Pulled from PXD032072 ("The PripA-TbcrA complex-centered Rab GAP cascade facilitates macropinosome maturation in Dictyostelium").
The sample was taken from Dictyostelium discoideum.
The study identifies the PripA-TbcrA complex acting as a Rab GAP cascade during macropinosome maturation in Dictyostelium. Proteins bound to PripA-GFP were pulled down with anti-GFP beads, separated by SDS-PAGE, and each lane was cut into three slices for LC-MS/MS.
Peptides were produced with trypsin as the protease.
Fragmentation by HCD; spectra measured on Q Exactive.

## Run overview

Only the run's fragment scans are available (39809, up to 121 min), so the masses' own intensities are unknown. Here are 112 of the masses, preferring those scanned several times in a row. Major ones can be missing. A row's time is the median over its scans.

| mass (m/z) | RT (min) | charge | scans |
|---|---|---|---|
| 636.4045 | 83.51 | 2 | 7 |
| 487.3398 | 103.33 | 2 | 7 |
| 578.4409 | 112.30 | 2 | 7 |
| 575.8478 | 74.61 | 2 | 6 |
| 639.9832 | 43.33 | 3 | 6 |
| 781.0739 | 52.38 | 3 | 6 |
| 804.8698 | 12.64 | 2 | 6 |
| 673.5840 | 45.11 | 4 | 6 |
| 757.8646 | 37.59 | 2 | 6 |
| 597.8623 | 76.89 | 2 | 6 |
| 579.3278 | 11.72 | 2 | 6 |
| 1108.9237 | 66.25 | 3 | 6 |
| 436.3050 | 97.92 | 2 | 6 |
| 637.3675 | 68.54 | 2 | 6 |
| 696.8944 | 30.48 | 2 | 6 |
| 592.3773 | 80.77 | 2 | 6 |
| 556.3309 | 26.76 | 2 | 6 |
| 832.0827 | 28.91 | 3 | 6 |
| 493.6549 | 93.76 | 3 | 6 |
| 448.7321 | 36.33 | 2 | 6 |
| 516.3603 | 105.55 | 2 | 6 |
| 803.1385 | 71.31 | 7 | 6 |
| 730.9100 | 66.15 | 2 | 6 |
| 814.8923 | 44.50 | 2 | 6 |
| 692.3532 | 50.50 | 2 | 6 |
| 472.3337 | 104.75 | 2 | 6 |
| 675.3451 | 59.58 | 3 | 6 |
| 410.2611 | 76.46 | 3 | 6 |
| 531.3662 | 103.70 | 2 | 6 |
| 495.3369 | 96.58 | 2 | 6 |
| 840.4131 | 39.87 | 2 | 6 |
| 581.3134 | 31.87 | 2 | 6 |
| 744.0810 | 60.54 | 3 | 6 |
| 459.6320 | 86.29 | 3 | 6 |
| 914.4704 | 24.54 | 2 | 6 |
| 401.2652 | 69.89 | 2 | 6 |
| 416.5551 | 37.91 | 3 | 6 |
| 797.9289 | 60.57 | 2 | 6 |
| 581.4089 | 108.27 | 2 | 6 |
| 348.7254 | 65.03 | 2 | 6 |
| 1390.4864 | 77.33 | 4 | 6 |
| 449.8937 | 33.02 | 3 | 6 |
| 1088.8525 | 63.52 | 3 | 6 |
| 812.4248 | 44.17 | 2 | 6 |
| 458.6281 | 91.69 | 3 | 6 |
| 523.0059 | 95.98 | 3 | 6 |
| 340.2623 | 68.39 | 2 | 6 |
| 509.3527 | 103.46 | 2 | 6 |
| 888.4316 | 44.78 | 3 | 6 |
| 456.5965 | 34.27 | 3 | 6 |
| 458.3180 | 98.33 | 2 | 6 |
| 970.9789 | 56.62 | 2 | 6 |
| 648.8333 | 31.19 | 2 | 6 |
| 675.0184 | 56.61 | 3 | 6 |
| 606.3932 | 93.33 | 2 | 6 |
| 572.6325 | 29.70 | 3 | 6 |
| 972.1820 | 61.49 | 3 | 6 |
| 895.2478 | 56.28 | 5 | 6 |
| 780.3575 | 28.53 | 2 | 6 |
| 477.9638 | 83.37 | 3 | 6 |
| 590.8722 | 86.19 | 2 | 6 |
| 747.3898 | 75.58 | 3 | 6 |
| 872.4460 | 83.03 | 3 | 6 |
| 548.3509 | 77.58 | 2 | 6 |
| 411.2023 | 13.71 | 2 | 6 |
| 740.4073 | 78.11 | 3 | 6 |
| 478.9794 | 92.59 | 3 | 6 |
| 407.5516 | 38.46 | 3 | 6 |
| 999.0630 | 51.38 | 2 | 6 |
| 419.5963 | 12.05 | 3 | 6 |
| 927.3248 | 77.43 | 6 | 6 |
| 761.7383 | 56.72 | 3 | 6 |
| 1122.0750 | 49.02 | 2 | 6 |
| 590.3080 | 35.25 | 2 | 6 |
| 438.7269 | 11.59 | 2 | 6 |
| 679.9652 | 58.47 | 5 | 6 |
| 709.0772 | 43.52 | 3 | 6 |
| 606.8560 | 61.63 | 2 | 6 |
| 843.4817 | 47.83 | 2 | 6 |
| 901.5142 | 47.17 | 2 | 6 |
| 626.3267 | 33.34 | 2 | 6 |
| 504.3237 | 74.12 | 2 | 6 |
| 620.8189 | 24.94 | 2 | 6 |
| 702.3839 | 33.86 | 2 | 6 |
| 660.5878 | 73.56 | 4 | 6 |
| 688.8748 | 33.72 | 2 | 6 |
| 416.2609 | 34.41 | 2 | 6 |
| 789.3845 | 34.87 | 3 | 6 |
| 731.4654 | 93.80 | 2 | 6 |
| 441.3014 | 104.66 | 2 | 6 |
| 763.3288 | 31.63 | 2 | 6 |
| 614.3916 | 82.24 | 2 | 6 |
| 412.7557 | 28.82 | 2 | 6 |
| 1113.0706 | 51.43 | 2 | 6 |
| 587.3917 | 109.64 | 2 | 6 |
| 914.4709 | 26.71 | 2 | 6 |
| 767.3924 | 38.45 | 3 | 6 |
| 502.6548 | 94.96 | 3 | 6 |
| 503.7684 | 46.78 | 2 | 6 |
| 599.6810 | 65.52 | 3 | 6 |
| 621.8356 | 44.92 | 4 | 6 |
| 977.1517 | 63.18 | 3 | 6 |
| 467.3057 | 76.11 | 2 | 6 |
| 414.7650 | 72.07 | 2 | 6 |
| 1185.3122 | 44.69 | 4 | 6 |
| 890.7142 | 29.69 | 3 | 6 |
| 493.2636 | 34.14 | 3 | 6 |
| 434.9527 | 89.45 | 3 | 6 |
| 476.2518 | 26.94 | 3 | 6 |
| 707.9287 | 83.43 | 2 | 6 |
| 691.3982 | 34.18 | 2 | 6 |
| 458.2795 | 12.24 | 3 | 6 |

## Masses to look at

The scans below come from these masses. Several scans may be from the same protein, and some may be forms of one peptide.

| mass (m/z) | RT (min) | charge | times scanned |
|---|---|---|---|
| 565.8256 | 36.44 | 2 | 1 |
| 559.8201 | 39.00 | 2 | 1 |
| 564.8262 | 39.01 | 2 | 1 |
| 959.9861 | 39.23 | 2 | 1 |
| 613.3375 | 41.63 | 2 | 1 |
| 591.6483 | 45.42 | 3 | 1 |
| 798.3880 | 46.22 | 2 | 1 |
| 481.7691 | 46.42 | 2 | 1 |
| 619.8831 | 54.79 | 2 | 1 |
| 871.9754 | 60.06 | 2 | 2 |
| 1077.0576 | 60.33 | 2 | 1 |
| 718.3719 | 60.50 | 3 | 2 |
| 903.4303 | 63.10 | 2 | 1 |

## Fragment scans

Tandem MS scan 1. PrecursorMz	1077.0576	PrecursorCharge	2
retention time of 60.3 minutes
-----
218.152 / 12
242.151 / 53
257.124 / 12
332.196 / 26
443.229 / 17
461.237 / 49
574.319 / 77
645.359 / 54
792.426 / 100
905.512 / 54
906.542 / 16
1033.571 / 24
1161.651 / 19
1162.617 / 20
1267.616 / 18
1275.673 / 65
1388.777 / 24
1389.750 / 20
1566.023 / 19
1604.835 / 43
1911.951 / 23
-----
Fragment annotation: {"y2+ +AK": 218.152, "y3+ +N": 332.196, "y4+ +E": 461.237, "y5+ +L": 574.319, "y6+ +A": 645.359, "y7+ +F": 792.426, "y8+ +I": 905.512, "y9+ +Q": 1033.571, "y11+ +NQ": 1275.673, "y14+ +DTL": 1604.835, "y17+ +GSY": 1911.951, "b2+ +LQ": 242.151, "y4-H2O+": 443.229, "QQ internal": 257.124}
Best candidate: LQGSYDTLNQQIFALENAK
How sure: near certain, 99%
Protein: Charged multivesicular body protein 4 (chmp4, Q86H98)

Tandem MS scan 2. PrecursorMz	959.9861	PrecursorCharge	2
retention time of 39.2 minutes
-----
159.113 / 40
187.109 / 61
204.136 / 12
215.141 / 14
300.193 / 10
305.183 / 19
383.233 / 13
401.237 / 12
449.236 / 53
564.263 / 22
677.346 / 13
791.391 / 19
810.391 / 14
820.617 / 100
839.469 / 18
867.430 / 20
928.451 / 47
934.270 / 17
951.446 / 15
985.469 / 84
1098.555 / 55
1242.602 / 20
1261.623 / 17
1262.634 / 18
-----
Fragment annotation: {"y2+ +GK": 204.136, "y3+ +T": 305.183, "y5+ +GS": 449.236, "y6+ +D": 564.263, "y7+ +I": 677.346, "y8+ +N": 791.391, "y9+ +H": 928.451, "y10+ +G": 985.469, "y11+ +L": 1098.555, "y12+ +Y": 1261.623, "y15++ +TEQ": 810.391, "b2+ +SV": 187.109, "b3+ +L": 300.193, "b4+ +T": 401.237, "b11+": 1242.602, "b4-H2O+": 383.233, "a2+": 159.113, "LT internal": 215.141, "y12+ iso1": 1262.634}
Best candidate: SVLTEQYLGHNIDGSTGK
How sure: near certain, 99%
Protein: Alpha-protein kinase vwkA (vwkA, Q6B9X6)

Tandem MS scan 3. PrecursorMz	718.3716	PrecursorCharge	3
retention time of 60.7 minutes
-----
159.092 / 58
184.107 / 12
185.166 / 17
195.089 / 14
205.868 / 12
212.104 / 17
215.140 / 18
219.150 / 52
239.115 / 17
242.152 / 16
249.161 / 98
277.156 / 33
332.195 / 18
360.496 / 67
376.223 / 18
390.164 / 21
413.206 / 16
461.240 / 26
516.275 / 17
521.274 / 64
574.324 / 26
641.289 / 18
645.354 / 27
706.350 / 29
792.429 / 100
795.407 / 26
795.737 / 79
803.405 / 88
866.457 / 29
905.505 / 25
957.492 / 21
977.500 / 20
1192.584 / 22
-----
Same neutral mass as scan 1, at another charge and at about the same time. The peaks in common include that scan's b2+, y3+, y4+, y5+, y6+, y7+ and y8+.
Fragment annotation: {"y3+ +NAK": 332.195, "y4+ +E": 461.240, "y5+ +L": 574.324, "y6+ +A": 645.354, "y7+ +F": 792.429, "y8+ +I": 905.505, "b2+ +LQ": 242.152}
Best candidate: LQGSYDTLNQQIFALENAK
How sure: very likely, 90%
Protein: Charged multivesicular body protein 4 (chmp4, Q86H98)

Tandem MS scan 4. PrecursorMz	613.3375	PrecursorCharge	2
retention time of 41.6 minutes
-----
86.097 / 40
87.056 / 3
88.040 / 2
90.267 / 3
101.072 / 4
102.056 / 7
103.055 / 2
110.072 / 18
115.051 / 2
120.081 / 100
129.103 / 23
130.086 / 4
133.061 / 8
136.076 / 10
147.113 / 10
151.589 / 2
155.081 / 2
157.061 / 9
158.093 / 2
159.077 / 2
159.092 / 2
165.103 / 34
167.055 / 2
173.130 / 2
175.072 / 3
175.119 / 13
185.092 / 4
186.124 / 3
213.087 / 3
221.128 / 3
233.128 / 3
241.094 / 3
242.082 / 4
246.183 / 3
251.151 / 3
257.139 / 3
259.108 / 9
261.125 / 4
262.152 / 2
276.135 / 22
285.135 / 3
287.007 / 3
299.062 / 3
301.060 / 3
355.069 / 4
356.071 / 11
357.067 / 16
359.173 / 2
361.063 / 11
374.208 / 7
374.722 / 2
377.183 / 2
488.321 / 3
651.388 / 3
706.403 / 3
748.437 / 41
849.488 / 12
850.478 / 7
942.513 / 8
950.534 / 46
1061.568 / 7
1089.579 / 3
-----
Fragment annotation: {"y1+ +R": 175.119, "y2+ +S": 262.152, "y4+ +II": 488.321, "y5+ +Y": 651.388, "y6+ +P": 748.437, "y6++": 374.722, "y7+ +T": 849.488, "y8+ +T": 950.534, "b2+ +FQ": 276.135, "b3+ +T": 377.183, "y1-NH3+": 158.093, "y9-NH3+": 1061.568, "b2-NH3+": 259.108, "b3-H2O+": 359.173, "PY-CO internal": 233.128, "PY internal": 261.125, "PYI internal": 374.208, "immonium L/I": 86.097, "immonium Q": 101.072, "immonium F": 120.081, "immonium Y": 136.076}
Best candidate: FQTTPYIISR
How sure: near certain, 99%
Protein: Uncharacterized protein (DDB_G0270026, Q55CK0)

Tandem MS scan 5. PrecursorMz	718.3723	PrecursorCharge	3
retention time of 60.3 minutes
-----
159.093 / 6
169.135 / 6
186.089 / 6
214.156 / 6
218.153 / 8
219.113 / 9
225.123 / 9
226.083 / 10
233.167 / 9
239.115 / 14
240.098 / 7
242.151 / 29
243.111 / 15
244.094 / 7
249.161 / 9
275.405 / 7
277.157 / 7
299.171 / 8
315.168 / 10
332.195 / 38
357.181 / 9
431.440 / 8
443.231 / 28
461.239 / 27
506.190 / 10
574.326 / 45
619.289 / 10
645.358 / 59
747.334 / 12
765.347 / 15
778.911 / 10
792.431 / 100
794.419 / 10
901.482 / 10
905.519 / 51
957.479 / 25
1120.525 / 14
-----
Same precursor as scan 3 and at about the same time. Recurring here: that scan's b2+, y3+, y4+, y5+, y6+, y7+ and y8+.
Fragment annotation: {"y2+ +AK": 218.153, "y3+ +N": 332.195, "y4+ +E": 461.239, "y5+ +L": 574.326, "y6+ +A": 645.358, "y7+ +F": 792.431, "y8+ +I": 905.519, "b2+ +LQ": 242.151, "b3+ +G": 299.171, "b7+": 765.347, "b10+ +LNQ": 1120.525, "y3-NH3+": 315.168, "y4-H2O+": 443.231, "y14-NH3++": 794.419, "b2-NH3+": 225.123, "b7-H2O+": 747.334, "a2+": 214.156, "QG internal": 186.089, "FA internal": 219.113, "EN-H2O internal": 226.083, "NQ internal": 243.111, "EN internal": 244.094, "LEN internal": 357.181}
Best candidate: LQGSYDTLNQQIFALENAK
How sure: near certain, 99%
Protein: Charged multivesicular body protein 4 (chmp4, Q86H98)

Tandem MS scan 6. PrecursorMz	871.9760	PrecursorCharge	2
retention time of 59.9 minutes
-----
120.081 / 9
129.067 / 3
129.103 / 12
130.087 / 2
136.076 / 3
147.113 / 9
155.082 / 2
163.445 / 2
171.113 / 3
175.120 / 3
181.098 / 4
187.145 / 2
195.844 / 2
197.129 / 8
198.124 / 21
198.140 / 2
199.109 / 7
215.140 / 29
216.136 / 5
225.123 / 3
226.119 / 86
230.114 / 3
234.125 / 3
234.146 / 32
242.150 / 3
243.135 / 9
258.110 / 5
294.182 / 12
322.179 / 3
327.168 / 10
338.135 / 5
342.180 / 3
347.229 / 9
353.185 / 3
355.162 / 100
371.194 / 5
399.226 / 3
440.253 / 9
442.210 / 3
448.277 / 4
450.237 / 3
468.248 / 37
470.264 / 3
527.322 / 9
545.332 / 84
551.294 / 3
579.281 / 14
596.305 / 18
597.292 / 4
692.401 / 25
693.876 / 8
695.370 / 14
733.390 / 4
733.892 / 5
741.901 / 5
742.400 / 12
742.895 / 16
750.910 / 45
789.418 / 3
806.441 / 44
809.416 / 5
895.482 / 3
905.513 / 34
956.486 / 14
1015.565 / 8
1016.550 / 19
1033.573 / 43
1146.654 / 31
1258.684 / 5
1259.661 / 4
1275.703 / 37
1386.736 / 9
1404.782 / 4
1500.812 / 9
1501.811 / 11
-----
Fragment annotation: {"y1+ +K": 147.113, "y2+ +S": 234.146, "y3+ +I": 347.229, "y4+ +T": 448.277, "y5+ +P": 545.332, "y6+ +F": 692.401, "y7+ +N": 806.441, "y8+ +V": 905.513, "y9+ +Q": 1033.573, "y10+ +I": 1146.654, "y11+ +E": 1275.703, "y13+ +PQ": 1500.812, "y13++": 750.910, "b2+ +EL": 243.135, "b4+ +PQ": 468.248, "b5+ +E": 597.292, "y1-H2O+": 129.103, "y1-NH3+": 130.087, "y2-H2O+": 216.136, "y5-H2O+": 527.322, "y7-NH3+": 789.418, "y9-H2O+": 1015.565, "y9-NH3+": 1016.550, "y11-NH3+": 1258.684, "y12-NH3+": 1386.736, "y12-NH3++": 693.876, "y13-H2O++": 741.901, "y13-NH3++": 742.400, "b2-H2O+": 225.123, "b3-H2O+": 322.179, "b4-H2O+": 450.237, "b5-H2O+": 579.281, "a2+": 215.140, "a4+": 440.253, "PT-CO internal": 171.113, "PT-H2O internal": 181.098, "PQ-CO internal": 198.124, "PT internal": 199.109, "PQ internal": 226.119, "QE-CO internal": 230.114, "IQ internal": 242.150, "QE internal": 258.110, "QVN internal": 342.180, "QEI-H2O internal": 353.185, "PQE internal": 355.162, "QEI internal": 371.194, "PTIS internal": 399.226, "EIQV internal": 470.264, "PQEIQ internal": 596.305, "PQEIQV internal": 695.370, "immonium F": 120.081, "y13-NH3++ iso1": 742.895, "y13+ iso1": 1501.811}
Best candidate: ELPQEIQVNFPTISK
How sure: near certain, 99%
Protein: Charged multivesicular body protein 4 (chmp4, Q86H98)

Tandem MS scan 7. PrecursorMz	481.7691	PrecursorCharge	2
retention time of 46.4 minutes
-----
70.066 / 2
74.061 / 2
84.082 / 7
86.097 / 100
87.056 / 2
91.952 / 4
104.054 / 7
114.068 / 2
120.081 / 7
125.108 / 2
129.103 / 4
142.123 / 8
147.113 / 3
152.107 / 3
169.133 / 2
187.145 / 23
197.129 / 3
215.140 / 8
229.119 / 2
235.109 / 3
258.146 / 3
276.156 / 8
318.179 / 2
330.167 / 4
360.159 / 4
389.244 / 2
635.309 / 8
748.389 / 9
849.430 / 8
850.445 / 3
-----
Fragment annotation: {"y1+ +K": 147.113, "y2+ +E": 276.156, "y3+ +L": 389.244, "y5+ +DM": 635.309, "y6+ +L": 748.389, "y7+ +T": 849.430, "b2+ +LT": 215.140, "y1-H2O+": 129.103, "y2-H2O+": 258.146, "b2-H2O+": 197.129, "a2+": 187.145, "LD internal": 229.119, "TLD internal": 330.167, "LDM internal": 360.159, "immonium T": 74.061, "immonium K-NH3": 84.082, "immonium L/I": 86.097, "immonium M": 104.054}
Best candidate: LTLDMLEK
How sure: near certain, 99%
Protein: Charged multivesicular body protein 4 (chmp4, Q86H98)

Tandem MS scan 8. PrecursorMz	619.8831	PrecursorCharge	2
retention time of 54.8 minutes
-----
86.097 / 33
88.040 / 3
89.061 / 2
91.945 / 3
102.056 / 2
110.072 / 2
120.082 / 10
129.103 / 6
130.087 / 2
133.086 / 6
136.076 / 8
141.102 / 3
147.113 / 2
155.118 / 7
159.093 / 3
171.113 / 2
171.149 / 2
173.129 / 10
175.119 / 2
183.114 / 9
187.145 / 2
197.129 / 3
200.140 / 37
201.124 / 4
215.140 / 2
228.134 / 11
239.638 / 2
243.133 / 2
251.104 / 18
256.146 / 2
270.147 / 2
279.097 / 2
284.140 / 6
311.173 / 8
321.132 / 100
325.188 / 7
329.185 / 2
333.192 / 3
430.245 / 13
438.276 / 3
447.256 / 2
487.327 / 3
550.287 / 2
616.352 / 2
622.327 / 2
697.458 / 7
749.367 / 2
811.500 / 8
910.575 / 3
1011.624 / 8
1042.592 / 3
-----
Fragment annotation: {"y1+ +K": 147.113, "y4+ +NLI": 487.327, "y6+ +PI": 697.458, "y7+ +N": 811.500, "y8+ +V": 910.575, "y9+ +T": 1011.624, "b2+ +NI": 228.134, "b3+ +T": 329.185, "y1-H2O+": 129.103, "y1-NH3+": 130.087, "b3-H2O+": 311.173, "b6-NH3+": 622.327, "a2+": 200.140, "NPI internal": 325.188, "PINL internal": 438.276, "immonium L/I": 86.097}
Best candidate: NITVNPINLIK
How sure: near certain, 99%
Protein: Actin-like protein 6A (arpD, Q54UQ7)

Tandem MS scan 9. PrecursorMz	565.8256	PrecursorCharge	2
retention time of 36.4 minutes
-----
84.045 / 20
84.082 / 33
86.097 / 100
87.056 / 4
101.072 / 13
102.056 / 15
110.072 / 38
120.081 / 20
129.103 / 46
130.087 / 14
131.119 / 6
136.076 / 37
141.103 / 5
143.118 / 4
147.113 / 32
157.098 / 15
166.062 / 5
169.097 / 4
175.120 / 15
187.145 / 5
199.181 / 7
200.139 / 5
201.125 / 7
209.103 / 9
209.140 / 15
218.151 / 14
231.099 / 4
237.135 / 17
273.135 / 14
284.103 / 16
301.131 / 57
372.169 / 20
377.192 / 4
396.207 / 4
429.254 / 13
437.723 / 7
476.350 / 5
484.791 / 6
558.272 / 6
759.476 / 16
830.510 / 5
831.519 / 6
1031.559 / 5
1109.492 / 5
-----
Fragment annotation: {"y1+ +K": 147.113, "y2+ +A": 218.151, "y7+": 759.476, "y8+ +A": 830.510, "b2+ +YH": 301.131, "b3+ +A": 372.169, "y1-H2O+": 129.103, "y1-NH3+": 130.087, "y2-H2O+": 200.139, "y2-NH3+": 201.125, "a2+": 273.135, "AP-CO internal": 141.103, "AP internal": 169.097, "HA internal": 209.103, "HAPA internal": 377.192, "PALF internal": 429.254, "immonium K-NH3": 84.082, "immonium L/I": 86.097, "immonium H": 110.072, "immonium F": 120.081, "immonium Y": 136.076}
Best candidate: YHAPALFIAK
How sure: likely, 75%
Protein: Actin-like protein 6A (arpD, Q54UQ7), if the peptide is right

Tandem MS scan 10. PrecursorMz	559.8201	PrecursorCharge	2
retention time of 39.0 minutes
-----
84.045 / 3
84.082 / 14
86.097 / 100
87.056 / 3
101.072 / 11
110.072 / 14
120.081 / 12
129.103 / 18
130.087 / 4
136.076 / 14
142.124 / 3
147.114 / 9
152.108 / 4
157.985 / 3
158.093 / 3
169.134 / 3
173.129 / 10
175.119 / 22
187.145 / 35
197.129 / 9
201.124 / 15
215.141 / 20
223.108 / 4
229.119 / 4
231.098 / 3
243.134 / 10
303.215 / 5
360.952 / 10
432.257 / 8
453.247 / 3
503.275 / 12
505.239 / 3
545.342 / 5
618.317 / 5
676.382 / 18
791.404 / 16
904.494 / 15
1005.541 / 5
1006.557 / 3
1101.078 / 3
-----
Compared with scan 7, this peptide measures about 156.10 Da heavier. Shared peaks include that scan's b2+. Moved by the same mass: scan 7's y1+ to 303.215 (y2+ here), y2+ to 432.257 (y3+ here), y3+ to 545.342 (y4+ here), y5+ to 791.404 (y6+ here), y6+ to 904.494 (y7+ here).
Fragment annotation: {"y1+ +R": 175.119, "y2+ +K": 303.215, "y3+ +E": 432.257, "y4+ +L": 545.342, "y5+ +M": 676.382, "y6+ +D": 791.404, "y7+ +L": 904.494, "y8+ +T": 1005.541, "y8++": 503.275, "b2+ +LT": 215.141, "y1-NH3+": 158.093, "b2-H2O+": 197.129, "a2+": 187.145, "LD-CO internal": 201.124, "LD internal": 229.119, "LE internal": 243.134, "immonium E-H2O": 84.045, "immonium K-NH3": 84.082, "immonium L/I": 86.097}
Best candidate: LTLDMLEKR
How sure: near certain, 99%
Protein: Charged multivesicular body protein 4 (chmp4, Q86H98)

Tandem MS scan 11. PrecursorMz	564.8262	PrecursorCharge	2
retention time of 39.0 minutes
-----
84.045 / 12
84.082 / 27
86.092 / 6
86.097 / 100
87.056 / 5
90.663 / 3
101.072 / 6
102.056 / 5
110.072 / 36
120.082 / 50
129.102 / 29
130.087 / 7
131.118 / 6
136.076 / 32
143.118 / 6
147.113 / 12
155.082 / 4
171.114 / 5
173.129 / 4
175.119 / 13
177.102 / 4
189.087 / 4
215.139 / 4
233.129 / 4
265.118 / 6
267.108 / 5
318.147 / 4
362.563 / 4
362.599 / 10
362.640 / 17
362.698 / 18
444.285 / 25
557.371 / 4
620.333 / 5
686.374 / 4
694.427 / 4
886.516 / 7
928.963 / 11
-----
Fragment annotation: {"y1+ +K": 147.113, "y4+ +PSI": 444.285, "y5+ +I": 557.371, "y6+ +H": 694.427, "b2+ +TS": 189.087, "y1-H2O+": 129.102, "y1-NH3+": 130.087, "b3-H2O+": 318.147, "immonium K-NH3": 84.082, "immonium L/I": 86.097, "immonium H": 110.072, "immonium F": 120.082}
Best candidate: TSFVHIPSIK
How sure: very likely, 85%
Protein: Putative ribosome biogenesis protein slx9-like (DDB_G0282497, Q54SF5)

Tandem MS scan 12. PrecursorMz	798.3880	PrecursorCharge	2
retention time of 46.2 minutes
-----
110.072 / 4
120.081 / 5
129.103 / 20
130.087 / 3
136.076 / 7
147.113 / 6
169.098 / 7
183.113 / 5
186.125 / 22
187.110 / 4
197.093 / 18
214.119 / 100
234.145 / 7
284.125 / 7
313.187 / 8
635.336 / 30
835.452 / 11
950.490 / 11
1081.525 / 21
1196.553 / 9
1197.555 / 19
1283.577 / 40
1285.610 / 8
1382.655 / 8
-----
Fragment annotation: {"y1+ +K": 147.113, "y2+ +S": 234.145, "y6+": 635.336, "y8+ +SI": 835.452, "y9+ +D": 950.490, "y10+ +M": 1081.525, "y11+ +D": 1196.553, "y12+ +S": 1283.577, "y13+ +V": 1382.655, "b2+ +VN": 214.119, "b3+ +V": 313.187, "y1-H2O+": 129.103, "y1-NH3+": 130.087, "b2-NH3+": 197.093, "a2+": 186.125, "VS-H2O internal": 169.098, "VS internal": 187.110}
Best candidate: VNVSDMDSISNSLSK
How sure: near certain, 99%
Protein: Alpha-protein kinase vwkA (vwkA, Q6B9X6)

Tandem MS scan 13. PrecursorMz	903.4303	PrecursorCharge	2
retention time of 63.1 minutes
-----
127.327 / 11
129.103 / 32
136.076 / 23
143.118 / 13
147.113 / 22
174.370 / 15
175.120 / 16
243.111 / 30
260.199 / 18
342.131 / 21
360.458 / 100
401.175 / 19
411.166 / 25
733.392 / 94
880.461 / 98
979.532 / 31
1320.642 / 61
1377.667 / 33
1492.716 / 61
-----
Fragment annotation: {"y1+ +K": 147.113, "y2+ +I": 260.199, "y7+": 733.392, "y8+ +F": 880.461, "y9+ +V": 979.532, "y12+ +PED": 1320.642, "y13+ +G": 1377.667, "y14+ +D": 1492.716, "b4+": 243.111, "y1-H2O+": 129.103, "b6-H2O+": 411.166, "PED internal": 342.131}
Best candidate: AGGGADGPEDVFGGMDLIK
How sure: near certain, 99%
Protein: Alpha-protein kinase vwkA (vwkA, Q6B9X6)

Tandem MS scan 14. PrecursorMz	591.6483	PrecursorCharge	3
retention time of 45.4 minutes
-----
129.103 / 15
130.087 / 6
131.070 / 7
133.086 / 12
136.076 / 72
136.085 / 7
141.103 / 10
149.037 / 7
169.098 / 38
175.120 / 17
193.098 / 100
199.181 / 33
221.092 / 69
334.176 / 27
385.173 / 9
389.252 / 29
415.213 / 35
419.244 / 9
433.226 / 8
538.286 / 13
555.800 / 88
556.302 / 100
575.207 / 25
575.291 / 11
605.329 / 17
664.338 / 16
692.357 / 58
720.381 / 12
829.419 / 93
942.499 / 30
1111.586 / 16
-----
Fragment annotation: {"y1+ +R": 175.120, "y3+ +TL": 389.252, "y5+ +TD": 605.329, "y6+ +S": 692.357, "y7+ +H": 829.419, "y7++": 415.213, "y8+ +I": 942.499, "y10++ +PA": 555.800, "y13++ +LTD": 720.381, "b2+ +GY": 221.092, "b3+ +L": 334.176, "a2+": 193.098, "PA-CO internal": 141.103, "PA internal": 169.098, "TDPA internal": 385.173, "PAIH internal": 419.244, "immonium Y": 136.076, "y10++ iso1": 556.302}
Best candidate: GYLLTDPAIHSTDTLR
How sure: near certain, 99%
Protein: Alpha-protein kinase vwkA (vwkA, Q6B9X6)

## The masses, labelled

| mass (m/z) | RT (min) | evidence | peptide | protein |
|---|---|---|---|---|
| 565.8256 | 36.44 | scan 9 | YHAPALFIAK (uncertain) | arpD, if the peptide is right |
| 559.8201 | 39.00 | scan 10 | LTLDMLEKR | chmp4 |
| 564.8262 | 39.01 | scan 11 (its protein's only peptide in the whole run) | TSFVHIPSIK | DDB_G0282497 (rests on one peptide) |
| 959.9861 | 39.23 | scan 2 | SVLTEQYLGHNIDGSTGK | vwkA |
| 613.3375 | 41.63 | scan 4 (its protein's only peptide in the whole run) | FQTTPYIISR | Uncharacterized protein (Q55CK0) (rests on one peptide) |
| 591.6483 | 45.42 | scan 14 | GYLLTDPAIHSTDTLR | vwkA |
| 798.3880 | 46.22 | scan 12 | VNVSDMDSISNSLSK | vwkA |
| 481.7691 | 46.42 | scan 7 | LTLDMLEK | chmp4 |
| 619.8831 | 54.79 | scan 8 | NITVNPINLIK | arpD |
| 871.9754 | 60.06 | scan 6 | ELPQEIQVNFPTISK | chmp4 |
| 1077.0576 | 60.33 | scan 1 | LQGSYDTLNQQIFALENAK | chmp4 |
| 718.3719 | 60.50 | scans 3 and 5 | LQGSYDTLNQQIFALENAK | chmp4 |
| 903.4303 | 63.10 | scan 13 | AGGGADGPEDVFGGMDLIK | vwkA |

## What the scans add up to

- Scans 1, 3, 5, 6, 7 and 10: 4 peptides of Charged multivesicular body protein 4 (chmp4, Q86H98). These scans cover residues 22-30, 74-92 and 180-194 of its 215 residues.
- Scans 2, 12, 13 and 14: 4 peptides of Alpha-protein kinase vwkA (vwkA, Q6B9X6). These scans cover residues 21-35, 198-216, 331-348 and 553-568 of its 625 residues.